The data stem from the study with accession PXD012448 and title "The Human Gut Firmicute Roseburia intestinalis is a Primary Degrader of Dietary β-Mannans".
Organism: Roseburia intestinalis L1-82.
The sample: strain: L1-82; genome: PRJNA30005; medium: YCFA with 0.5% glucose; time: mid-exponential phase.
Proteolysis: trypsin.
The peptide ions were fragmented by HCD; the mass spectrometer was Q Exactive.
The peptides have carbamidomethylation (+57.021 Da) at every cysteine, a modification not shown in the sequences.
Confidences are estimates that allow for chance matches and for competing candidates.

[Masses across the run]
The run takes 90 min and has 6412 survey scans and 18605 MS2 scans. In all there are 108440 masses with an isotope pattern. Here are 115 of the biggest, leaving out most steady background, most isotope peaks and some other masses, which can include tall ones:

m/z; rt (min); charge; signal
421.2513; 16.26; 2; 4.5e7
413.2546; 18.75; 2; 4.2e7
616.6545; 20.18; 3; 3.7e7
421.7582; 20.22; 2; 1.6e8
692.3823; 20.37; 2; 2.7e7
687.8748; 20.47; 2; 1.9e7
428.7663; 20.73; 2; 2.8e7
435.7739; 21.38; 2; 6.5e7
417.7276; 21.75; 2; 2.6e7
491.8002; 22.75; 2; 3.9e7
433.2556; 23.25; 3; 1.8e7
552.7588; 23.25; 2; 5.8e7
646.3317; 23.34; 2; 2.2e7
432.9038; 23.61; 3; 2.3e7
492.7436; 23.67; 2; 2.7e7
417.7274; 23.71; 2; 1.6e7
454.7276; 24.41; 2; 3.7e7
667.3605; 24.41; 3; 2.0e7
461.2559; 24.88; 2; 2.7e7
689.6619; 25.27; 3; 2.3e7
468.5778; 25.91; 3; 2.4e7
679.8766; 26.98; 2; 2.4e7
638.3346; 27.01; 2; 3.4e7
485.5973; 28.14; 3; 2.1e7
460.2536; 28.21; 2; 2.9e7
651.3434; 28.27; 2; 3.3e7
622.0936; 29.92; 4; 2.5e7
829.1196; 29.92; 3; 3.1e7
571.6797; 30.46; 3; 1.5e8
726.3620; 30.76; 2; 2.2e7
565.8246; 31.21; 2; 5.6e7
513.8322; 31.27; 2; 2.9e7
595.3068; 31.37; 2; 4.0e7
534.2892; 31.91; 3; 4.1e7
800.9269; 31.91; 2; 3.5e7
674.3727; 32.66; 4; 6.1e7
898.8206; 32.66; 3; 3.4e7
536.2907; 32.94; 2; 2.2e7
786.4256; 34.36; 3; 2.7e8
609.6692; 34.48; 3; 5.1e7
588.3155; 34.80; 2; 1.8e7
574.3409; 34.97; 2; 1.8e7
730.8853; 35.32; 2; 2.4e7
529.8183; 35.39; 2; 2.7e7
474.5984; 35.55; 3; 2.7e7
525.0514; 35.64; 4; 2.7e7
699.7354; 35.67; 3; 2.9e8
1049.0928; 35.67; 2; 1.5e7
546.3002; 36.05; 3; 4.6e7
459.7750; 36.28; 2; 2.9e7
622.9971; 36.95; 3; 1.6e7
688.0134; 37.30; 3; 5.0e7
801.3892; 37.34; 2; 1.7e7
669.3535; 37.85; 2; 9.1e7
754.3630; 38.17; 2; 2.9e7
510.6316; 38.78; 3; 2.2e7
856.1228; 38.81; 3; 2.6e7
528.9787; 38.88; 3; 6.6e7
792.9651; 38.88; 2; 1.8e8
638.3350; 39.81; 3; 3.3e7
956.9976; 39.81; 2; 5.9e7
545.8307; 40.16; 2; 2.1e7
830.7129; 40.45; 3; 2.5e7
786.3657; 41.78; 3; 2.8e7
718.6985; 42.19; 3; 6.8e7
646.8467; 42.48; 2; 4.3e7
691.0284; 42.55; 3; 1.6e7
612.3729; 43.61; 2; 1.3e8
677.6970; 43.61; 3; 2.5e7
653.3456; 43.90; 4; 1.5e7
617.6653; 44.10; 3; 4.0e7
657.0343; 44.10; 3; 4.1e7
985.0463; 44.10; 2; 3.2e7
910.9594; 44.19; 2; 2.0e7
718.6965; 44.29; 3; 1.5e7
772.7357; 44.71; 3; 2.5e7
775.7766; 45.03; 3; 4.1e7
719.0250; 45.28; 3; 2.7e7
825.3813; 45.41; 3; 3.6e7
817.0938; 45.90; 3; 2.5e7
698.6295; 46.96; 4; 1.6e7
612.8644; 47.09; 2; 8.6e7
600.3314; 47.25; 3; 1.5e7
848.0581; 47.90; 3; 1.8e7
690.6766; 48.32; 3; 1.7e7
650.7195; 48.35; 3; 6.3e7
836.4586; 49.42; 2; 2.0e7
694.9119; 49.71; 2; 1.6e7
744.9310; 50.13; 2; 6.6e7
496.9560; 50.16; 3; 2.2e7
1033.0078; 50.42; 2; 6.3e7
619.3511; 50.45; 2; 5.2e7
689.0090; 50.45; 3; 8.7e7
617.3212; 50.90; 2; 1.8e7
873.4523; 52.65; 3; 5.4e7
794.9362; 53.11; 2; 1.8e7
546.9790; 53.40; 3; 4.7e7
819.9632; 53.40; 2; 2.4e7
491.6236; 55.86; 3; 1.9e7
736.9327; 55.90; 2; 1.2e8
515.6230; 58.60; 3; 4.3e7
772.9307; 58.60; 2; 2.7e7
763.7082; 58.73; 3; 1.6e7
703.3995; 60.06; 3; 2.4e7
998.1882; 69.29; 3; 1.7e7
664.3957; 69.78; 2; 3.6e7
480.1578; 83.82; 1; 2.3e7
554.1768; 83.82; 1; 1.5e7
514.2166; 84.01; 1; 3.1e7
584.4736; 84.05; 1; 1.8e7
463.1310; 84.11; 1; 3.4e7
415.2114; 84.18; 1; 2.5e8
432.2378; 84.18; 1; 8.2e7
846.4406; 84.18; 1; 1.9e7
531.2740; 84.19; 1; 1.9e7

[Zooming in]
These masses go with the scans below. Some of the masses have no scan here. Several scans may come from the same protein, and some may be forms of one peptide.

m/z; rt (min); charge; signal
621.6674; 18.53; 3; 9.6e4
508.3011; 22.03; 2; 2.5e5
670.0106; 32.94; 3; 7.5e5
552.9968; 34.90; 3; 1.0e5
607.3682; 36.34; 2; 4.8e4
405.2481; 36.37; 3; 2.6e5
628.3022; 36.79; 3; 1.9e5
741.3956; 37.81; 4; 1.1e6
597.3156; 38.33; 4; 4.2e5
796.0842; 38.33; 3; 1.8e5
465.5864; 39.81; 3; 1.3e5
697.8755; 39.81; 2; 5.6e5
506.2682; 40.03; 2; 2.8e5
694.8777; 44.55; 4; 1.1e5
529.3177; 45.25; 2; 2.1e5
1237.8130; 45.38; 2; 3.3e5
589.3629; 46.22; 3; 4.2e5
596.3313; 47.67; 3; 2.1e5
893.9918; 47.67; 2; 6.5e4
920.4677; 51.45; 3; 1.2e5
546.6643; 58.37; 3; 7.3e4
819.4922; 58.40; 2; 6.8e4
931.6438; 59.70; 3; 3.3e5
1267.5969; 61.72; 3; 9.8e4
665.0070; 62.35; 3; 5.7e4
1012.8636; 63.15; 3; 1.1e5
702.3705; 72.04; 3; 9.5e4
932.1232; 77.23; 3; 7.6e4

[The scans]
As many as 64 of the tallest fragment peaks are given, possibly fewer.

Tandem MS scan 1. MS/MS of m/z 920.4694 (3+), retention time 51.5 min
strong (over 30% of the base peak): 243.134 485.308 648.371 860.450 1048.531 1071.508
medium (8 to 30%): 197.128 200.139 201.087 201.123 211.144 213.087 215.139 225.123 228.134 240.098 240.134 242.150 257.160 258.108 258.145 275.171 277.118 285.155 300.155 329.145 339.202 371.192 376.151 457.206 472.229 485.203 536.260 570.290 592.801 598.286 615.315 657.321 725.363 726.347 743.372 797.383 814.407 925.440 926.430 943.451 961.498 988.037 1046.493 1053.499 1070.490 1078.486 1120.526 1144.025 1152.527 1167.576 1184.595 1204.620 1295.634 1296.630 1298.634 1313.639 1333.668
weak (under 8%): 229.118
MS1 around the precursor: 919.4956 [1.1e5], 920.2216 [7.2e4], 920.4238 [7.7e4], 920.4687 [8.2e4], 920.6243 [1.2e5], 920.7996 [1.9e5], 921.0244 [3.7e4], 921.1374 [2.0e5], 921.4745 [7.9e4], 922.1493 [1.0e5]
Best match: QPFEIQAEQIEIEGVSTPDYPLQK (prob. 0.99)
Protein: Asparagine--tRNA ligase (asnS, C7G8Y0)
Ions assigned: 201.087 is int. AE; 211.144 is int. PL; 213.087 is int. PD; 215.139 is int. EI-CO; 225.123 is int. EI-H2O; 240.098 is int. EQ-H2O; 242.150 is int. IQ; 243.134 is int. EI; 257.160 is y2-H2O; 258.108 is int. EQ; 258.145 is y2-NH3; 275.171 is y2; 277.118 is int. FE; 300.155 is int. IEG; 329.145 is int. QAE; 339.202 is int. PLQ; 371.192 is int. EIQ; 376.151 is int. PDY; 457.206 is int. QAEQ; 485.203 is b4-NH3; 485.308 is y4; 598.286 is b5-NH3; 615.315 is b5; 648.371 is y5; 725.363 is b6-H2O; 726.347 is b6-NH3; 743.372 is b6; 797.383 is b7-NH3; 814.407 is b7; 860.450 is y7; 925.440 is b8-H2O; 926.430 is b8-NH3; 943.451 is b8; 961.498 is y8; 1048.531 is y9; 1053.499 is b9-H2O; 1071.508 is b9; 1167.576 is b10-NH3; 1184.595 is b10; 1204.620 is y11; 1295.634 is b11-H2O; 1296.630 is b11-H2O M+1; 1313.639 is b11; 1333.668 is y12

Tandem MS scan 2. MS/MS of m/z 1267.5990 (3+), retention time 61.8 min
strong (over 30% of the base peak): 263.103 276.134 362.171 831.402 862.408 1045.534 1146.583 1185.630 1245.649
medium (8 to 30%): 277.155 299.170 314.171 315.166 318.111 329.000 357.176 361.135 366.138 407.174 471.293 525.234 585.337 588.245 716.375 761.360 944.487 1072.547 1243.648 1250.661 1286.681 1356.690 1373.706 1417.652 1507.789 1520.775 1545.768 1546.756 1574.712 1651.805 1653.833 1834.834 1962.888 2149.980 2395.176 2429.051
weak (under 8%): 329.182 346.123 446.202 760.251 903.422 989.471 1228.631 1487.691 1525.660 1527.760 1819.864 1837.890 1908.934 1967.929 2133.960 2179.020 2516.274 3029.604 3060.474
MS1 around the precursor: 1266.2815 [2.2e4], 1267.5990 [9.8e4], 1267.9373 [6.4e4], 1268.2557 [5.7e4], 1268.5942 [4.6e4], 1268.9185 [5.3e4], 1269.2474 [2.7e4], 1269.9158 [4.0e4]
Best match: DFVYVHTPLITGSDCEGAGEMFQVTTLDMNNLPK as its M+1 isotope (prob. 0.99)
Protein: Asparagine--tRNA ligase (asnS, C7G8Y0)
Ions assigned: 263.103 is b2; 276.134 is int. FQ; 318.111 is int. GEM; 329.182 is int. QVT; 361.135 is int. TGSD; 362.171 is b3; 407.174 is int. MFQ; 471.293 is y4; 525.234 is b4; 585.337 is y5; 716.375 is y6; 761.360 is b6; 831.402 is y7; 862.408 is b7; 944.487 is y8; 1045.534 is y9; 1072.547 is b9; 1146.583 is y10; 1185.630 is b10; 1228.631 is y11-NH3; 1245.649 is y11; 1286.681 is b11; 1356.690 is y12-NH3; 1373.706 is y12; 1520.775 is y13; 1527.760 is b14-H2O; 1545.768 is b14; 1651.805 is y14; 1819.864 is y16-H2O; 1834.834 is b16; 1837.890 is y16; 1908.934 is y17; 1962.888 is b18

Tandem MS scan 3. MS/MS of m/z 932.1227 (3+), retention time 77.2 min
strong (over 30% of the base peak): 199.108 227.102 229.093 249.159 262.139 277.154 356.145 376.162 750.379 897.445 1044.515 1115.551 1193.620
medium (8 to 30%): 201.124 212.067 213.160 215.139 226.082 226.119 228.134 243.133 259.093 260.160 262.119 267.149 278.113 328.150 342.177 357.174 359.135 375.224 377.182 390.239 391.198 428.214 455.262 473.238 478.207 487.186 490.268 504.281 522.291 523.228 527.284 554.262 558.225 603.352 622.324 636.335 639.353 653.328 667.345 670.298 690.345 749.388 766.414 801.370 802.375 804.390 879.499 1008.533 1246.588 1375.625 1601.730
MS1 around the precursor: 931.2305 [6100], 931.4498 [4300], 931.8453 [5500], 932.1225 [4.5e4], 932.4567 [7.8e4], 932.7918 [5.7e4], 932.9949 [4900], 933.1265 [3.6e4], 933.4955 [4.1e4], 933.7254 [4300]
Best match: YIINYVLENAPEEMAFFNNFIDK (prob. 0.99)
Protein: Asparagine--tRNA ligase (asnS, C7G8Y0)
Ions assigned: 199.108 is int. PE-CO; 213.160 is int. VL; 215.139 is int. LE-CO; 227.102 is int. PE; 228.134 is int. IN; 229.093 is int. NN; 243.133 is int. LE; 249.159 is a2; 259.093 is int. EE; 262.119 is int. FN; 262.139 is y2; 277.154 is b2; 278.113 is int. NY; 356.145 is int. PEE; 357.174 is int. LEN; 375.224 is y3; 376.162 is int. FNN; 377.182 is int. NYV; 390.239 is b3; 391.198 is int. INY; 428.214 is int. LENA; 487.186 is int. PEEM; 490.268 is int. INYV; 504.281 is b4; 522.291 is y4; 523.228 is int. FFNN; 558.225 is int. PEEMA; 636.335 is y5; 639.353 is a5; 667.345 is b5; 749.388 is b6-NH3; 750.379 is y6; 766.414 is b6; 801.370 is y13++; 802.375 is y20+++; 879.499 is b7; 897.445 is y7; 1008.533 is b8; 1044.515 is y8; 1115.551 is y9; 1193.620 is b10; 1246.588 is y10; 1375.625 is y11; 1601.730 is y13

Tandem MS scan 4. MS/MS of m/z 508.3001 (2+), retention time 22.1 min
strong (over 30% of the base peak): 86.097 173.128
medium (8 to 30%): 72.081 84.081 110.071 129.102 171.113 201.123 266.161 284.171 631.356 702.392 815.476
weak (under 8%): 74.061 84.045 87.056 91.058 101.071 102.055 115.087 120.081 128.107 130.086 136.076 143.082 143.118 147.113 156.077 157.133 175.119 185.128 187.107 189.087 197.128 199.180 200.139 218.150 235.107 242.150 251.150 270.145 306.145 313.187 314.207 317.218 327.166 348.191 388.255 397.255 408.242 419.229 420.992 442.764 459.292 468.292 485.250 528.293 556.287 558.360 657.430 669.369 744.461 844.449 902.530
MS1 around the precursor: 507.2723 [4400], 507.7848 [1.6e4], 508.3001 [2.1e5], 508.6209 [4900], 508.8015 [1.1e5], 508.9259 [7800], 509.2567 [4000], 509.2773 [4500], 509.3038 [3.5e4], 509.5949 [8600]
Best match: SLIAYAIHK (prob. 0.99)
Protein: Asparagine--tRNA ligase (asnS, C7G8Y0)
Ions assigned: 84.081 is K-NH3 immonium; 86.097 is L/I immonium; 110.071 is H immonium; 129.102 is y1-H2O; 130.086 is y1-NH3; 136.076 is Y immonium; 147.113 is y1; 157.133 is int. IA-CO; 173.128 is a2; 185.128 is int. IA; 201.123 is b2; 235.107 is int. AY; 251.150 is int. IH; 266.161 is y2-H2O; 284.171 is y2; 306.145 is int. AYA; 314.207 is b3; 348.191 is int. IAY; 397.255 is y3; 408.242 is y7++; 419.229 is int. IAYA; 468.292 is y4; 485.250 is int. YAIH; 631.356 is y5; 702.392 is y6; 815.476 is y7
Probable co-eluting peptide: IGTSVVAAVAK [z=2] - 171.113 is b2; 218.150 is y2; 317.218 is y3; 388.255 is y4; 459.292 is y5; 558.360 is y6; 657.430 is y7; 744.461 is y8; 902.530 is y10

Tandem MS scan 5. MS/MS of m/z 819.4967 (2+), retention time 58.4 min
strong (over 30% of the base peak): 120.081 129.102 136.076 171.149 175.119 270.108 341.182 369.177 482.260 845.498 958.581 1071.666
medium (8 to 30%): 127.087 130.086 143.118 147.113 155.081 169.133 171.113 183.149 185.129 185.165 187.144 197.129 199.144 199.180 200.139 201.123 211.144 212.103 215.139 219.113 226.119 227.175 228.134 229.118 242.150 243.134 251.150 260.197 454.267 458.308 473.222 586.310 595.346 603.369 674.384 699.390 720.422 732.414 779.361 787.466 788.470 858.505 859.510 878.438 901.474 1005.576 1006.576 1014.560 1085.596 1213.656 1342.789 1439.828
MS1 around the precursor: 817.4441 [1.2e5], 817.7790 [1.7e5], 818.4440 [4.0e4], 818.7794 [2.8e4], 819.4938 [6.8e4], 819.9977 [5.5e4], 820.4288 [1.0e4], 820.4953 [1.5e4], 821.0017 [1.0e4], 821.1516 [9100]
Best match: VVPGDVLILETEIIK (prob. 0.99)
Protein: 3-hydroxyacyl-[acyl-carrier-protein] dehydratase (fabZ, C7G5K8)
Ions assigned: 129.102 is y1-H2O; 130.086 is y1-NH3; 147.113 is y1; 171.149 is a2; 199.144 is b2; 260.197 is y2; 270.108 is int. PGD; 369.177 is int. VPGD; 473.222 is int. LETE; 482.260 is int. PGDVL; 595.346 is int. PGDVLI; 603.369 is y5; 720.422 is y13++; 732.414 is y6; 845.498 is y7; 958.581 is y8; 1071.666 is y9; 1342.789 is y12; 1439.828 is y13

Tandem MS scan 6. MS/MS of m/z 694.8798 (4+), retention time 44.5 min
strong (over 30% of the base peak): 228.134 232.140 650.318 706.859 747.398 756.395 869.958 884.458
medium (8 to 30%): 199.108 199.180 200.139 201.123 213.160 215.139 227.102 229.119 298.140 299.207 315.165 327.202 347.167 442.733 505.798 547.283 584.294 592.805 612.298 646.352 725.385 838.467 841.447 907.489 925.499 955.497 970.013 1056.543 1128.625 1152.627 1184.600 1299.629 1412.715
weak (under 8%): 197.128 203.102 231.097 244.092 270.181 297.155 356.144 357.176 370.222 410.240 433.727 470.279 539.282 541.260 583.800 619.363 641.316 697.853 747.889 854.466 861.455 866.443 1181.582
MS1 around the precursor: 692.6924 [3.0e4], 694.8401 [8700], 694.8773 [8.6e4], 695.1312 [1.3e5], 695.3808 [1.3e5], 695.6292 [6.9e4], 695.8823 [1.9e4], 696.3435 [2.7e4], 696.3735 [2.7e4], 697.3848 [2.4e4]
Best match: APEEGKLLSIGGIVIDQTAHTVTVDGR (prob. 0.99)
Protein: Stage 0 sporulation protein A homolog (srrA_6, A0AAQ2UE19)
Ions assigned: 199.108 is int. PE-CO; 201.123 is int. LS; 213.160 is int. IV; 227.102 is int. PE; 228.134 is int. IGG; 229.119 is int. ID; 232.140 is y2; 244.092 is int. DQ; 270.181 is int. GIV; 298.140 is b3; 299.207 is int. GKL; 315.165 is y6-NH3++; 327.202 is int. GGIV; 347.167 is y3; 356.144 is int. PEE; 357.176 is int. IDQ; 433.727 is y8-H2O++; 442.733 is y8++; 541.260 is int. PEEGK; 547.283 is y5; 583.800 is y11-H2O++; 584.294 is y11-NH3++; 592.805 is y11++; 612.298 is b6; 641.316 is y12-H2O++; 646.352 is y6; 650.318 is y12++; 697.853 is y13-H2O++; 706.859 is y13++; 725.385 is b7; 747.398 is y7; 756.395 is y14++; 838.467 is b8; 841.447 is y16++; 866.443 is y8-H2O; 869.958 is y17++; 884.458 is y8; 907.489 is b9-H2O; 925.499 is b9; 955.497 is y9; 970.013 is y19++; 1056.543 is y10; 1152.627 is b12; 1184.600 is y11; 1299.629 is y12; 1412.715 is y13

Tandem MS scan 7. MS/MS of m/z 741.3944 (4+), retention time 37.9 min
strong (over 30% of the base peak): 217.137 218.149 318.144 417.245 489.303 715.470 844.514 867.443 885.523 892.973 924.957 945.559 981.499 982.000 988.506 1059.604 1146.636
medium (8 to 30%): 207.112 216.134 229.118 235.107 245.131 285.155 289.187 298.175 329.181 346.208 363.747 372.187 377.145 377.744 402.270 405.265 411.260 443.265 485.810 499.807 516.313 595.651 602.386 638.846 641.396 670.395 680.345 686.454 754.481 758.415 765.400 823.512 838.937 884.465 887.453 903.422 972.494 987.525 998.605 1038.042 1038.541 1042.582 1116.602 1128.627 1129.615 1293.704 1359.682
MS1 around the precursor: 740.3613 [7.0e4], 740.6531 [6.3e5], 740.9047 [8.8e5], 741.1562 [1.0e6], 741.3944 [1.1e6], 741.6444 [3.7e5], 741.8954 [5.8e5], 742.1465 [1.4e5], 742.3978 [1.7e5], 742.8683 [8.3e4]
Best match: none found

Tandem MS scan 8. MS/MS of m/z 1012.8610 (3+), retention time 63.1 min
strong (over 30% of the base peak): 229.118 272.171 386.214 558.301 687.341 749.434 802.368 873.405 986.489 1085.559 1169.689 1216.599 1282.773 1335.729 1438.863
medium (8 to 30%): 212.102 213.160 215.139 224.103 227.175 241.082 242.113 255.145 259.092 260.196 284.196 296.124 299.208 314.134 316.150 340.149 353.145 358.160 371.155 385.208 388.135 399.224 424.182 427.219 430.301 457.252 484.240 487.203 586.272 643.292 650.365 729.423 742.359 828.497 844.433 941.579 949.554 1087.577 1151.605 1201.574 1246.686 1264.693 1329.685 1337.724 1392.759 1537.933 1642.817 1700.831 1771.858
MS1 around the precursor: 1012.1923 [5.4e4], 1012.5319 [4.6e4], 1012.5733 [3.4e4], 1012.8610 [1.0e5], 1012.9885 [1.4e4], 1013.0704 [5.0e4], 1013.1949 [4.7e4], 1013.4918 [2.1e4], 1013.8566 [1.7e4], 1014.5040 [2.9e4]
Best match: KAVFGFVSIDSIAGPSEIMVLADETANPR as its M+2 isotope (prob. 0.99)
Protein: Histidinol dehydrogenase (hisD, C7G7R8)
Ions assigned: 212.102 is int. NP; 213.160 is int. VL; 224.103 is int. GPS-H2O; 229.118 is int. ID; 242.113 is int. GPS; 255.145 is y2-NH3; 272.171 is y2; 284.196 is int. VLA; 296.124 is int. PSE-H2O; 299.208 is b3; 314.134 is int. PSE; 316.150 is int. SID; 371.155 is int. GPSE; 386.214 is y3; 399.224 is int. VLAD; 427.219 is int. PSEI; 457.252 is y4; 558.301 is y5; 650.365 is b6; 687.341 is y6; 749.434 is b7; 802.368 is y7; 844.433 is b17-H2O++; 873.405 is y8; 949.554 is b9; 986.489 is y9; 1085.559 is y10; 1151.605 is b11; 1216.599 is y11; 1246.686 is b12-H2O; 1264.693 is b12; 1329.685 is y12; 1335.729 is b13; 1392.759 is b14; 1642.817 is y15

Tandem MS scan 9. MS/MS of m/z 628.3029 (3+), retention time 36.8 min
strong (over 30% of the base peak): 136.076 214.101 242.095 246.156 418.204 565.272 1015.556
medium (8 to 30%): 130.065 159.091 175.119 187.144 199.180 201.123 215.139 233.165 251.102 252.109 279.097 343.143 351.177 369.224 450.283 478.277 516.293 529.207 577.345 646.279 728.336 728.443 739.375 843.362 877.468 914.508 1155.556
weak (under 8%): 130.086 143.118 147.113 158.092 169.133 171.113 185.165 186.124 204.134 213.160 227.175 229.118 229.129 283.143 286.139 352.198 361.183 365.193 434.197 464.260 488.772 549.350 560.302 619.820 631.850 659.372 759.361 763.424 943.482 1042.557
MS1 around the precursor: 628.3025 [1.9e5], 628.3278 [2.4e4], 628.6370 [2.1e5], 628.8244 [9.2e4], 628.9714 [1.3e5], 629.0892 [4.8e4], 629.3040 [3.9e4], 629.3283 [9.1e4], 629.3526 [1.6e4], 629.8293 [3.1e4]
Best match: ILNHVWNYDYFGDAR (prob. 0.99)
Protein: Stage 0 sporulation protein A homolog (srrA_6, A0AAQ2UE19)
Ions assigned: 136.076 is Y immonium; 158.092 is y1-NH3; 159.091 is W immonium; 175.119 is y1; 199.180 is a2; 227.175 is b2; 229.129 is y2-NH3; 246.156 is y2; 251.102 is int. YD-CO; 252.109 is int. NH; 279.097 is int. YD; 283.143 is y5++; 351.177 is int. NHV; 361.183 is y3; 365.193 is int. LNH; 418.204 is y4; 450.283 is a4; 464.260 is int. LNHV; 478.277 is b4; 549.350 is a5; 565.272 is y5; 577.345 is b5; 728.336 is y6; 763.424 is b6; 843.362 is y7; 877.468 is b7; 1155.556 is b9
Probable co-eluting peptide: TIVALLPDSGDR [z=2] - 215.139 is b2; 434.197 is y4; 646.279 is y6; 759.361 is y7; 943.482 is y9; 1042.557 is y10

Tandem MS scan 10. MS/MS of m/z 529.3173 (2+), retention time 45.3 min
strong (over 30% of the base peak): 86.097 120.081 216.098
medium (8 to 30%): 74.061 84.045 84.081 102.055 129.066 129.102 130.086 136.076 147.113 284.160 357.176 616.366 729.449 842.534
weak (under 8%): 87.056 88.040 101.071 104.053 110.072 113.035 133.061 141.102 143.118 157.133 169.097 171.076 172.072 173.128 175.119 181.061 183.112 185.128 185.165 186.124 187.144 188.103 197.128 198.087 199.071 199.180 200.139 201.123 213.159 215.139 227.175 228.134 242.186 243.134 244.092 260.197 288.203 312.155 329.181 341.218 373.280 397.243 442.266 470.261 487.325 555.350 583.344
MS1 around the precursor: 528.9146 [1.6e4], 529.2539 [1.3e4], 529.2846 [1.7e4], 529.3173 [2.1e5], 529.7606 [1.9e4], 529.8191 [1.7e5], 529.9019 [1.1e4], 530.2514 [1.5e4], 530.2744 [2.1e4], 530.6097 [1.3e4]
Best match: TNILENLLK (prob. 0.99)
Protein: Histidinol dehydrogenase (hisD, C7G7R8)
Ions assigned: 74.061 is a1; 84.045 is E-H2O immonium; 84.081 is K-NH3 immonium; 86.097 is L/I immonium; 87.056 is N immonium; 102.055 is E immonium; 129.102 is y1-H2O; 130.086 is y1-NH3; 147.113 is y1; 188.103 is a2; 198.087 is b2-H2O; 199.071 is b2-NH3; 199.180 is int. IL-CO; 200.139 is int. NI-CO; 215.139 is int. LE-CO; 216.098 is b2; 227.175 is int. IL; 228.134 is int. NI; 242.186 is y2-H2O; 243.134 is int. LE; 244.092 is int. EN; 260.197 is y2; 312.155 is b3-NH3; 329.181 is b3; 341.218 is int. NIL; 357.176 is int. LEN; 373.280 is y3; 442.266 is b4; 470.261 is int. NILE; 487.325 is y4; 616.366 is y5; 729.449 is y6; 842.534 is y7

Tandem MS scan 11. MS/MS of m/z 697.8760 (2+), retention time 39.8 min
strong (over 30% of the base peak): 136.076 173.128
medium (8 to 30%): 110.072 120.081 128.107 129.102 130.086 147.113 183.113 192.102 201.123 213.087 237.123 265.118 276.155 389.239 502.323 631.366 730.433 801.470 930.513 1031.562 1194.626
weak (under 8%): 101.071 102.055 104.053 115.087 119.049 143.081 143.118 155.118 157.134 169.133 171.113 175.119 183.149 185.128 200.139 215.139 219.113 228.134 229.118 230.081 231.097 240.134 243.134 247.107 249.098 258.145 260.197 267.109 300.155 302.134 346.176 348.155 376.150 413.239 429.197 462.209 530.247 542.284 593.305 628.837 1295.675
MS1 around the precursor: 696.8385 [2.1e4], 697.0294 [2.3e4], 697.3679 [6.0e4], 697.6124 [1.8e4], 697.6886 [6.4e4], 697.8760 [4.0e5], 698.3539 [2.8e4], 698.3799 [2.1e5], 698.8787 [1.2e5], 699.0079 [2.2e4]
Best match: VTYTEAVEILEK (prob. 0.99)
Protein: Asparagine--tRNA ligase (asnS, C7G8Y0)
Ions assigned: 102.055 is E immonium; 129.102 is y1-H2O; 130.086 is y1-NH3; 136.076 is Y immonium; 143.118 is int. AV-CO; 147.113 is y1; 171.113 is int. AV; 173.128 is a2; 183.113 is b2-H2O; 201.123 is b2; 213.087 is int. TE-H2O; 215.139 is int. EI-CO; 229.118 is int. VE; 231.097 is int. TE; 237.123 is int. TY-CO; 243.134 is int. EI; 247.107 is int. TY-H2O; 258.145 is y2-H2O; 265.118 is int. TY; 276.155 is y2; 300.155 is int. EAV; 302.134 is int. TEA; 346.176 is b3-H2O; 389.239 is y3; 413.239 is int. AVEI; 429.197 is int. EAVE; 502.323 is y4; 631.366 is y5; 730.433 is y6; 801.470 is y7; 930.513 is y8; 1031.562 is y9; 1194.626 is y10; 1295.675 is y11

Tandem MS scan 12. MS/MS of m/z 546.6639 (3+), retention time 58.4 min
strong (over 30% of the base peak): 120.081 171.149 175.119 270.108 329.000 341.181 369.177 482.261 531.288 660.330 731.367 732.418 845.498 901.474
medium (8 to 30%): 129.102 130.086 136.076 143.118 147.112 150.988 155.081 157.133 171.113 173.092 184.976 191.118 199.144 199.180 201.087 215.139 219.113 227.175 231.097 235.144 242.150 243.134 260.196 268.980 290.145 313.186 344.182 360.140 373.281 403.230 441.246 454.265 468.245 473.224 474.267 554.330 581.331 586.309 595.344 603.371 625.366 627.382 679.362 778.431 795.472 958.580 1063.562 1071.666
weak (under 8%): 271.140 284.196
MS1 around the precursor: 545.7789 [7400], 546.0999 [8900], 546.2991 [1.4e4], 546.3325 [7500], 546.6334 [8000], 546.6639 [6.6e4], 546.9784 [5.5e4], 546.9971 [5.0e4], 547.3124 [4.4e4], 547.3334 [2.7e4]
Same neutral mass as scan 5, at another charge and at about the same time. Shared peaks include scan 5's b2, y1, y2, y5, y6, y7, y8 and y9.
Best match: VVPGDVLILETEIIK (prob. 0.99)
Protein: 3-hydroxyacyl-[acyl-carrier-protein] dehydratase (fabZ, C7G5K8)
Ions assigned: 129.102 is y1-H2O; 130.086 is y1-NH3; 147.112 is y1; 171.149 is a2; 199.144 is b2; 260.196 is y2; 270.108 is int. PGD; 344.182 is int. LET; 360.140 is int. ETE; 369.177 is int. VPGD; 373.281 is y3; 468.245 is b5; 473.224 is int. LETE; 482.261 is int. PGDVL; 595.344 is int. PGDVLI; 603.371 is y5; 732.418 is y6; 845.498 is y7; 958.580 is y8; 1071.666 is y9
Probable co-eluting peptide: IGIAAQALGIAEGALDR [z=3] - 171.113 is b2; 175.119 is y1; 284.196 is b3; 290.145 is y2; 403.230 is y3; 474.267 is y4; 531.288 is y5; 554.330 is b6; 625.366 is b7; 660.330 is y6; 731.367 is y7; 795.472 is b9; 901.474 is y9

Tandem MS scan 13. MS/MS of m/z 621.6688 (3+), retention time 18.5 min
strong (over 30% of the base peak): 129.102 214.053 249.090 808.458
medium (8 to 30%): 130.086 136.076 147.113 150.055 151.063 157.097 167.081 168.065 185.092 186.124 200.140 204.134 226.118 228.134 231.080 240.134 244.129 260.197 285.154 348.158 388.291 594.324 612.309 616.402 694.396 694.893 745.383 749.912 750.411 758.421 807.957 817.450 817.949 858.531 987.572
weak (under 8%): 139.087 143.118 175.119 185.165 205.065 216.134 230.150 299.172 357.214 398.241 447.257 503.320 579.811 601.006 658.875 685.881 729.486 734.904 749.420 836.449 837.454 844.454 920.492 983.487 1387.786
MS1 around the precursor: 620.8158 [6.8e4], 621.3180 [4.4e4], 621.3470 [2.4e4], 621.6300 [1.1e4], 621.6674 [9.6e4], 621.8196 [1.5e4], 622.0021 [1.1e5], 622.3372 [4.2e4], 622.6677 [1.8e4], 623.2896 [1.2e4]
Best match: TM(+15.99)VQANSKEELLDKIK (prob. 0.99)
Protein: Uncharacterized protein (RIL182_01524, A0AAQ2UDM1)
Ions assigned: 129.102 is y1-H2O; 130.086 is y1-NH3; 147.113 is y1; 185.092 is b2-CH4SO; 231.080 is b2-H2O; 249.090 is b2; 260.197 is y2; 299.172 is int. VQA; 348.158 is b3; 357.214 is int. LDK; 388.291 is y3; 503.320 is y4; 616.402 is y5; 658.875 is y11++; 685.881 is y12-NH3++; 694.396 is y12++; 694.893 is y12++ M+1; 729.486 is y6; 749.420 is y13-H2O++; 749.912 is y13-NH3++; 750.411 is y13-NH3++ M+1; 758.421 is y13++; 807.957 is y14++; 808.458 is y14++ M+1; 858.531 is y7; 987.572 is y8; 1387.786 is y12
Probable co-eluting peptide: EKM(+15.99)ELFGSVGK [z=2] - 204.134 is y2; 447.257 is y5; 594.324 is y6; 836.449 is y8; 983.487 is y9

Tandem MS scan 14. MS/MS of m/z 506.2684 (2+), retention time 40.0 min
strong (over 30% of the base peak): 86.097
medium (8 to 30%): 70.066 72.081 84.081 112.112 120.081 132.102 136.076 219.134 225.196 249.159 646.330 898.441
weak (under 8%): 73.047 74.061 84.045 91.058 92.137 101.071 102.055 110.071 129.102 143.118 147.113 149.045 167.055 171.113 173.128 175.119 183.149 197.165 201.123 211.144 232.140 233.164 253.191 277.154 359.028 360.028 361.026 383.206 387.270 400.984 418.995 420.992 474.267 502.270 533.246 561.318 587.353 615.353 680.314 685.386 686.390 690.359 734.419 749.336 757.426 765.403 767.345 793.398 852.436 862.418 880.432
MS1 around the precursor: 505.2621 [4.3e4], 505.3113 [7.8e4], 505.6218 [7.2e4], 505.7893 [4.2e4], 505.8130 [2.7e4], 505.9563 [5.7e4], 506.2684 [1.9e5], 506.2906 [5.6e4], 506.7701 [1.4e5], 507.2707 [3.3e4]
Best match: IGGRFDFSI (prob. 0.99)
Protein: Uncharacterized protein (RIL182_01524, A0AAQ2UDM1)
Ions assigned: 86.097 is L/I immonium; 120.081 is F immonium; 132.102 is y1; 143.118 is a2; 171.113 is b2; 201.123 is y2-H2O; 219.134 is y2; 646.330 is b6; 765.403 is a7; 793.398 is b7; 852.436 is a8; 862.418 is b8-H2O; 880.432 is b8; 898.441 is y8

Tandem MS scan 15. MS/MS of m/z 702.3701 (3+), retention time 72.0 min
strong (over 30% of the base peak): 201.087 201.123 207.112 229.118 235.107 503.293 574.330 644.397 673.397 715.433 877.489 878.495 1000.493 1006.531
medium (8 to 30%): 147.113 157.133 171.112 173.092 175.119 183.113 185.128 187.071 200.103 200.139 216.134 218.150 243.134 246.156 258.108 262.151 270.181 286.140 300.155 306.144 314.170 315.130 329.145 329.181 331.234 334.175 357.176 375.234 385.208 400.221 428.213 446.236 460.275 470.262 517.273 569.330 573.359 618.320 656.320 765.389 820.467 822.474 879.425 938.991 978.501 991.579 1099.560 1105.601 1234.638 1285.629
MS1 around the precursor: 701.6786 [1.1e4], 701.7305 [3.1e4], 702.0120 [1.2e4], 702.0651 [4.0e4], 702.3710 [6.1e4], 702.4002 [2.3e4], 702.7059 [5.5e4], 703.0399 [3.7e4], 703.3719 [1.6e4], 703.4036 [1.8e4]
Best match: DLAEQVSKEVEGFVAQLSR (prob. 0.99)
Protein: Histidinol dehydrogenase (hisD, C7G7R8)
Ions assigned: 157.133 is int. LA-CO; 171.112 is int. VA; 175.119 is y1; 185.128 is int. LA; 187.071 is int. EG; 200.103 is int. AQ; 201.123 is a2; 216.134 is int. SK; 229.118 is b2; 262.151 is y2; 286.140 is int. VEG; 300.155 is b3; 314.170 is int. LAE; 329.145 is int. AEQ; 329.181 is int. QLS; 375.234 is y3; 400.221 is int. AQLS; 428.213 is int. AEQV; 446.236 is int. FVAQ; 503.293 is y4; 574.330 is y5; 656.320 is b6; 673.397 is y6; 820.467 is y7; 877.489 is y8; 938.991 is y17++; 1000.493 is b9; 1006.531 is y9; 1099.560 is b10; 1105.601 is y10; 1234.638 is y11; 1285.629 is b12
Probable co-eluting peptide: AEGVLVGISSGAALYAAIELAK [z=3] - 147.113 is y1; 201.087 is b2; 218.150 is y2; 258.108 is b3; 331.234 is y3; 357.176 is b4; 460.275 is y4; 470.262 is b5; 569.330 is b6; 573.359 is y5; 644.397 is y6; 715.433 is y7; 878.495 is y8; 991.579 is y9

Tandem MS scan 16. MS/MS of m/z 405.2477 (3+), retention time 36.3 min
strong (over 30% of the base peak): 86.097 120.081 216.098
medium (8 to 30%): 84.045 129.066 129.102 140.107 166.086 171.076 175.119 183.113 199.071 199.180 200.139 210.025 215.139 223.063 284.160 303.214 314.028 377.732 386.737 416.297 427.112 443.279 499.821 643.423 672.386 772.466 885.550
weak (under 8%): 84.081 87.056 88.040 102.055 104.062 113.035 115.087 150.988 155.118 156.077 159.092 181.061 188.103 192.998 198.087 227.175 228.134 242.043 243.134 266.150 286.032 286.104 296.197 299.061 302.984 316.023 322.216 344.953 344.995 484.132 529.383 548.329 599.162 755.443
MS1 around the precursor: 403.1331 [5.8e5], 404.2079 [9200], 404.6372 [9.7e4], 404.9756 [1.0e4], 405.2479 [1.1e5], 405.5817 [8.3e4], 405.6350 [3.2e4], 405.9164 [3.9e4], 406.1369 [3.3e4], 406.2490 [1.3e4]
Against scan 10, this peptide measures about 156.10 Da heavier. Shared peaks include scan 10's b2. Moved by the same mass: that scan's y1 to 303.214 (y2 here), y2 to 416.297 (y3 here), y3 to 529.383 (y4 here), y4 to 643.423 (y5 here), y5 to 772.466 (y6 here).
Best match: TNILENLLKR (prob. 0.99)
Protein: Histidinol dehydrogenase (hisD, C7G7R8)
Ions assigned: 84.045 is E-H2O immonium; 84.081 is K-NH3 immonium; 86.097 is L/I immonium; 87.056 is N immonium; 102.055 is E immonium; 175.119 is y1; 188.103 is a2; 198.087 is b2-H2O; 199.071 is b2-NH3; 199.180 is int. IL-CO; 200.139 is y3-NH3++; 215.139 is int. LE-CO; 216.098 is b2; 227.175 is int. IL; 228.134 is int. NI; 243.134 is int. LE; 303.214 is y2; 322.216 is y5++; 377.732 is y6-H2O++; 386.737 is y6++; 416.297 is y3; 443.279 is y7++; 499.821 is y8++; 529.383 is y4; 548.329 is y9-NH3++; 643.423 is y5; 755.443 is y6-NH3; 772.466 is y6; 885.550 is y7

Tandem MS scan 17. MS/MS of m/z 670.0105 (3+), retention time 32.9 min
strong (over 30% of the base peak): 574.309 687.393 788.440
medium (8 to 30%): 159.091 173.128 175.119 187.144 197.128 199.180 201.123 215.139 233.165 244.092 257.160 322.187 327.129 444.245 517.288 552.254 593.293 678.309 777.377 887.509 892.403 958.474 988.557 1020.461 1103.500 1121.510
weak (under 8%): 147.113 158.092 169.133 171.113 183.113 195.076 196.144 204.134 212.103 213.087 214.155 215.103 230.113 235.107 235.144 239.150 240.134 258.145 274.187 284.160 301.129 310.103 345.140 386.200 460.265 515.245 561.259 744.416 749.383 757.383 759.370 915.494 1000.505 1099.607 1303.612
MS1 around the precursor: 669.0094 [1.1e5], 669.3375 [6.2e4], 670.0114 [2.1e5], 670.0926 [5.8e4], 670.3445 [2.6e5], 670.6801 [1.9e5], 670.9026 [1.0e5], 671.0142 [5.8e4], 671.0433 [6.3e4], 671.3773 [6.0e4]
Best match: KQEEYVDQTVTIGGWVR (prob. 0.99)
Protein: Asparagine--tRNA ligase (asnS, C7G8Y0)
Ions assigned: 158.092 is y1-NH3; 159.091 is W immonium; 171.113 is int. IG; 173.128 is int. TV-CO; 175.119 is y1; 183.113 is int. TV-H2O; 187.144 is int. TI-CO; 197.128 is int. TI-H2O; 201.123 is int. TV; 212.103 is int. QT-H2O; 215.103 is int. VD; 215.139 is int. TI; 230.113 is int. QT; 239.150 is b2-H2O; 240.134 is b2-NH3; 244.092 is int. DQ; 257.160 is b2; 274.187 is y2; 301.129 is int. GGW; 327.129 is int. DQT-H2O; 345.140 is int. DQT; 386.200 is b3; 460.265 is y3; 515.245 is b4; 517.288 is y4; 552.254 is b9-H2O++; 561.259 is b9++; 574.309 is y5; 678.309 is b5; 687.393 is y6; 749.383 is a6; 759.370 is b6-H2O; 777.377 is b6; 788.440 is y7; 887.509 is y8; 892.403 is b7; 988.557 is y9; 1020.461 is b8; 1103.500 is b9-H2O; 1121.510 is b9; 1303.612 is b11-H2O

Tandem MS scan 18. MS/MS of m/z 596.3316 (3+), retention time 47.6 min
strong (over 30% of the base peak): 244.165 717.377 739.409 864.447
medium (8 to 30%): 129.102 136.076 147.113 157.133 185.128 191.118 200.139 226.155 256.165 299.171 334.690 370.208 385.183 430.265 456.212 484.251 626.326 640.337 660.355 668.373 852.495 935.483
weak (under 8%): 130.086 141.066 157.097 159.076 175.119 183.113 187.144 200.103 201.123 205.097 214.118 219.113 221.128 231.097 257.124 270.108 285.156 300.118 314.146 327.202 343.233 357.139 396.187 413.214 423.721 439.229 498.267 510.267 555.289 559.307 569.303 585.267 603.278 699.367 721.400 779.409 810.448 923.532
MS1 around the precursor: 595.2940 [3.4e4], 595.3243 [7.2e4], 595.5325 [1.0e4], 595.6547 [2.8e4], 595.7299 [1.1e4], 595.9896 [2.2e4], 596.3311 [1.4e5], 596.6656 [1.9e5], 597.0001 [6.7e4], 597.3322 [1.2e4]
Best match: VGGAQAIAALAFGTESVPK (prob. 0.99)
Protein: Histidinol dehydrogenase (hisD, C7G7R8)
Ions assigned: 129.102 is a2; 130.086 is y1-NH3; 141.066 is int. GT-H2O; 147.113 is y1; 157.097 is b2; 157.133 is int. AI-CO; 159.076 is int. GT; 185.128 is int. AI; 191.118 is int. AF-CO; 200.103 is int. AQ; 205.097 is int. FG; 214.118 is b3; 219.113 is int. AF; 226.155 is y2-H2O; 231.097 is int. TE; 244.165 is y2; 256.165 is int. AIA; 257.124 is int. GAQ; 285.156 is b4; 314.146 is int. GGAQ; 327.202 is int. AIAA; 343.233 is y3; 396.187 is b5-NH3; 413.214 is b5; 423.721 is y8-H2O++; 430.265 is y4; 484.251 is b6; 559.307 is y5; 660.355 is y6; 668.373 is b8; 699.367 is y7-H2O; 717.377 is y7; 721.400 is b9-H2O; 739.409 is b9; 852.495 is b10; 864.447 is y8; 923.532 is b11; 935.483 is y9

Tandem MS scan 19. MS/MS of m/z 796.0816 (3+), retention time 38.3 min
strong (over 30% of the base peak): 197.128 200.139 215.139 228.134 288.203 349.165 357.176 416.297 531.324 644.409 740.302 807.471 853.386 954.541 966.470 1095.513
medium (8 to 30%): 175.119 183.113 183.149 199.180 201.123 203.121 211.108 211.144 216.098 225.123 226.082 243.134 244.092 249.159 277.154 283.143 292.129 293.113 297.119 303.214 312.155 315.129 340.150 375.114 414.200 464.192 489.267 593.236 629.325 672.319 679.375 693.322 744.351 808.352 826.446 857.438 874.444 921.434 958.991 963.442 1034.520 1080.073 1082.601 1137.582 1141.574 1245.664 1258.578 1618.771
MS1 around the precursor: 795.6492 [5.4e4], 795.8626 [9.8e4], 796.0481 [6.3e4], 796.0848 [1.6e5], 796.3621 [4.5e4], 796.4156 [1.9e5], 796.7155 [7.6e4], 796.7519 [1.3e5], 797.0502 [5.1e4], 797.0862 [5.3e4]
Best match: INELGLKEEDYQFYLDLRK (prob. 0.99)
Protein: Asparagine--tRNA ligase (asnS, C7G8Y0)
Ions assigned: 200.139 is a2; 211.108 is b2-NH3; 215.139 is int. EL-CO; 216.098 is int. NE-CO; 225.123 is int. EL-H2O; 226.082 is int. NE-H2O; 228.134 is b2; 243.134 is int. EL; 244.092 is int. NE; 249.159 is int. YL-CO; 277.154 is int. YL; 292.129 is int. YQ; 303.214 is y2; 340.150 is b3-NH3; 357.176 is b3; 414.200 is int. NELG; 416.297 is y3; 531.324 is y4; 644.409 is y5; 807.471 is y6; 954.541 is y7; 958.991 is y15++; 1082.601 is y8; 1141.574 is b10; 1245.664 is y9; 1618.771 is y12

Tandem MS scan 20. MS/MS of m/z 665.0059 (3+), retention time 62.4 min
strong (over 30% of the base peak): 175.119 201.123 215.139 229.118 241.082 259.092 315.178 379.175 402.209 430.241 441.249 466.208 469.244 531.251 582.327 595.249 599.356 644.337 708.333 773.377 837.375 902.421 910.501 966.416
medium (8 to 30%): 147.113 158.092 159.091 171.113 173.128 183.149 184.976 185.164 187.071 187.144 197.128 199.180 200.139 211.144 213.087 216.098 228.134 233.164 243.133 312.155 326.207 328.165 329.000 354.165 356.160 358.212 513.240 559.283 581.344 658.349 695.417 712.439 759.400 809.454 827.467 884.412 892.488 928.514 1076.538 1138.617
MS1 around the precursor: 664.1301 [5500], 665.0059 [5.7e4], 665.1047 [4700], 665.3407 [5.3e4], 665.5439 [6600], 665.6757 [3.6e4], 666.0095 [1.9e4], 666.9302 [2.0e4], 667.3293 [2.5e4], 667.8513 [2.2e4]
Best match: QPFLLIDTVEELESGM(+15.99)R (prob. 0.99)
Protein: 3-hydroxyacyl-[acyl-carrier-protein] dehydratase (fabZ, C7G5K8)
Ions assigned: 158.092 is y1-NH3; 175.119 is y1; 315.178 is y3-CH4SO; 356.160 is b3-NH3; 358.212 is int. PFL; 379.175 is y3; 402.209 is y4-CH4SO; 466.208 is y4; 469.244 is b4-NH3; 531.251 is y5-CH4SO; 581.344 is b5-H2O; 582.327 is b5-NH3; 595.249 is y5; 599.356 is b5; 644.337 is y6-CH4SO; 695.417 is b6-NH3; 708.333 is y6; 712.439 is b6; 773.377 is y7-CH4SO; 809.454 is b7-H2O; 827.467 is b7; 837.375 is y7; 902.421 is y8-CH4SO; 910.501 is b8-H2O; 928.514 is b8; 966.416 is y8; 1138.617 is b10-H2O

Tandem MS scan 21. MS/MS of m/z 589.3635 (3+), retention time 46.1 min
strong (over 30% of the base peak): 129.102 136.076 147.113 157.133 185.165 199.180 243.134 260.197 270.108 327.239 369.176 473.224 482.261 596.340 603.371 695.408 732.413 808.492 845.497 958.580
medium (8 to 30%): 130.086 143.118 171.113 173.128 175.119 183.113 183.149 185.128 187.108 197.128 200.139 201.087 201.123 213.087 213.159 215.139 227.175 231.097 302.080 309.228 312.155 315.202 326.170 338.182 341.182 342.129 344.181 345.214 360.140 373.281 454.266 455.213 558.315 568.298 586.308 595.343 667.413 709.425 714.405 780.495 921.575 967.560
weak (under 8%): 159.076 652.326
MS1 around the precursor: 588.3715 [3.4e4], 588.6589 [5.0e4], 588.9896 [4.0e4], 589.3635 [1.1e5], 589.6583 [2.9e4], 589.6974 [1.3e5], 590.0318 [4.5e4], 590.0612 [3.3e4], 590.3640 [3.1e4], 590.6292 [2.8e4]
Against scan 5, this peptide measures about 128.09 Da heavier. The peaks in common include that scan's y1, y2, y5, y6, y7 and y8. Shifted by that mass: that scan's b2 to 327.239 (b3 here).
Best match: KVVPGDVLILETEIIK (prob. 0.99)
Protein: 3-hydroxyacyl-[acyl-carrier-protein] dehydratase (fabZ, C7G5K8)
Ions assigned: 129.102 is y1-H2O; 130.086 is y1-NH3; 147.113 is y1; 185.165 is int. VL-CO; 197.128 is int. VP; 199.180 is int. LI-CO; 213.087 is int. ET-H2O; 213.159 is int. VL; 215.139 is int. LE-CO; 227.175 is int. LI; 231.097 is int. ET; 243.134 is int. LE; 260.197 is y2; 270.108 is int. PGD; 309.228 is b3-H2O; 326.170 is int. LET-H2O; 327.239 is b3; 342.129 is int. ETE-H2O; 344.181 is int. LET; 360.140 is int. ETE; 369.176 is int. VPGD; 373.281 is y3; 473.224 is int. LETE; 482.261 is int. PGDVL; 595.343 is int. PGDVLI; 596.340 is b6; 603.371 is y5; 667.413 is a7; 695.408 is b7; 714.405 is y6-H2O; 732.413 is y6; 780.495 is a8; 808.492 is b8; 845.497 is y7; 921.575 is b9; 958.580 is y8

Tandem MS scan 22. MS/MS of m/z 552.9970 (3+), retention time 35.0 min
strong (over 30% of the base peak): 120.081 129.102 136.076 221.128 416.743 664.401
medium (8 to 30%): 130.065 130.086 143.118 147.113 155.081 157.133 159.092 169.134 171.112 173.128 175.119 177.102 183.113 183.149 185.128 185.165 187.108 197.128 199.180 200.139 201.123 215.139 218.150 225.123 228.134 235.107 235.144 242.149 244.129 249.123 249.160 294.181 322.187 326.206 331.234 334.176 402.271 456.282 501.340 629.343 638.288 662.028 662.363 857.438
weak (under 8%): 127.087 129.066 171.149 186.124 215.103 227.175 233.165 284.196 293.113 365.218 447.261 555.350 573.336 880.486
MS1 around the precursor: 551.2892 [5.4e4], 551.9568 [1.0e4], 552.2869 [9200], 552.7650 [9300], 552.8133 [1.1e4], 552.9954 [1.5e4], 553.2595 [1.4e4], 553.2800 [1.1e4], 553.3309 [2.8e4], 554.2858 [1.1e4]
Best match: VDKIVGPGNIYVALAK (prob. 0.99)
Protein: Histidinol dehydrogenase (hisD, C7G7R8)
Ions assigned: 129.102 is y1-H2O; 130.086 is y1-NH3; 136.076 is Y immonium; 147.113 is y1; 187.108 is a2; 200.139 is y2-H2O; 201.123 is y2-NH3; 215.103 is b2; 218.150 is y2; 284.196 is int. VAL; 331.234 is y3; 334.176 is int. YVA; 402.271 is y4; 447.261 is int. IYVA; 456.282 is b4; 501.340 is y5; 555.350 is b5; 664.401 is y6; 880.486 is b9

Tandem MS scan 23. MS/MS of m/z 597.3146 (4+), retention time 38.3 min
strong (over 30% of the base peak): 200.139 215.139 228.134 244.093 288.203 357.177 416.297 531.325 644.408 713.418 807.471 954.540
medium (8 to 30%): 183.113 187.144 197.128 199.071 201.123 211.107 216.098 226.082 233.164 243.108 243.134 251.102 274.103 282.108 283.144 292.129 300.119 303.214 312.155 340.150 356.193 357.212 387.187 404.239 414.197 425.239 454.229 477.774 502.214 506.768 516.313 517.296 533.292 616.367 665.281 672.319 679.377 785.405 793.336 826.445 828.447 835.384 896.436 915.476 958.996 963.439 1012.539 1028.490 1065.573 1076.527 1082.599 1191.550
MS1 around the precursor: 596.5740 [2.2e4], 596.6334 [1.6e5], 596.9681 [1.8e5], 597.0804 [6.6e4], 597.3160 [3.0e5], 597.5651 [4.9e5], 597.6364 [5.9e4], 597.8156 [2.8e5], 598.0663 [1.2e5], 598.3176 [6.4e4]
Same neutral mass as scan 19, in a different charge state and at about the same time. Shared peaks include scan 19's y2, y3, y4, y5, y6, y7, y8 and y15++.
Best match: INELGLKEEDYQFYLDLRK (prob. 0.99)
Protein: Asparagine--tRNA ligase (asnS, C7G8Y0)
Ions assigned: 200.139 is a2; 211.107 is b2-NH3; 215.139 is int. EL-CO; 216.098 is int. NE-CO; 226.082 is int. NE-H2O; 228.134 is b2; 243.134 is int. EL; 244.093 is int. NE; 292.129 is int. YQ; 303.214 is y2; 340.150 is b3-NH3; 357.177 is b3; 387.187 is int. KEE; 404.239 is y6++; 414.197 is int. NELG; 416.297 is y3; 477.774 is y7++; 502.214 is int. KEED; 531.325 is y4; 533.292 is y8-NH3++; 644.408 is y5; 807.471 is y6; 954.540 is y7; 958.996 is y15++; 1065.573 is y8-NH3; 1082.599 is y8

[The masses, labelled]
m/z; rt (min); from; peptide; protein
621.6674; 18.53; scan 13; TM(+15.99)VQANSKEELLDKIK; Uncharacterized protein (A0AAQ2UDM1)
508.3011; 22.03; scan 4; SLIAYAIHK; asnS
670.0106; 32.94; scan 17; KQEEYVDQTVTIGGWVR; asnS
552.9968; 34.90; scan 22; VDKIVGPGNIYVALAK; hisD
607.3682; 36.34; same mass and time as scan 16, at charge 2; TNILENLLKR; hisD
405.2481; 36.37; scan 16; TNILENLLKR; hisD
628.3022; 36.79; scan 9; ILNHVWNYDYFGDAR; Stage 0 sporulation protein A homolog (A0AAQ2UE19)
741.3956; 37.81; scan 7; no label; -
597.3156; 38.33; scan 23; INELGLKEEDYQFYLDLRK; asnS
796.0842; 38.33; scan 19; INELGLKEEDYQFYLDLRK; asnS
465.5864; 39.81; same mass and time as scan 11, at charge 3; VTYTEAVEILEK; asnS
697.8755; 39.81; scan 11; VTYTEAVEILEK; asnS
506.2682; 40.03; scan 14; IGGRFDFSI; Uncharacterized protein (A0AAQ2UDM1)
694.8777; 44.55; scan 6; APEEGKLLSIGGIVIDQTAHTVTVDGR; Stage 0 sporulation protein A homolog (A0AAQ2UE19)
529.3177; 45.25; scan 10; TNILENLLK; hisD
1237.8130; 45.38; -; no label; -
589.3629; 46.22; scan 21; KVVPGDVLILETEIIK; fabZ
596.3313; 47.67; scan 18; VGGAQAIAALAFGTESVPK; hisD
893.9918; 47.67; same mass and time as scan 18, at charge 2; VGGAQAIAALAFGTESVPK; hisD
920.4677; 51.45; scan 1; QPFEIQAEQIEIEGVSTPDYPLQK; asnS
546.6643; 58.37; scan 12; VVPGDVLILETEIIK; fabZ
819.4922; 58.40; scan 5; VVPGDVLILETEIIK; fabZ
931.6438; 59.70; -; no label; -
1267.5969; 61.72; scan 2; DFVYVHTPLITGSDCEGAGEMFQVTTLDMNNLPK as its M+1 isotope; asnS
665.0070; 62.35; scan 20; QPFLLIDTVEELESGM(+15.99)R; fabZ
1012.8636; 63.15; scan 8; KAVFGFVSIDSIAGPSEIMVLADETANPR as its M+2 isotope; hisD
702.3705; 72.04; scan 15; DLAEQVSKEVEGFVAQLSR; hisD
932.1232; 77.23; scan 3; YIINYVLENAPEEMAFFNNFIDK; asnS

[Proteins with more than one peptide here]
- Scans 1, 2, 3, 4, 11, 17, 19 and 23: 7 peptides of Asparagine--tRNA ligase (asnS, C7G8Y0). These scans cover residues 12-28, 87-110, 139-147, 153-186, 269-291, 308-319 and 404-422 of its 463 residues.
- Scans 5, 12, 20 and 21: 3 peptides of 3-hydroxyacyl-[acyl-carrier-protein] dehydratase (fabZ, C7G5K8). These scans cover residues 38-54 and 119-134 of its 163 residues.
- Scans 6 and 9: 2 peptides of Stage 0 sporulation protein A homolog (srrA_6, A0AAQ2UE19). These scans cover residues 125-151 and 179-193 of its 232 residues.
- Scans 8, 10, 15, 16, 18 and 22: 6 peptides of Histidinol dehydrogenase (hisD, C7G7R8). These scans cover residues 12-21, 187-250 and 276-294 of its 430 residues.
- Scans 13 and 14: 2 peptides of Uncharacterized protein (RIL182_01524, A0AAQ2UDM1). These scans cover residues 211-226 and 240-248 of its 248 residues.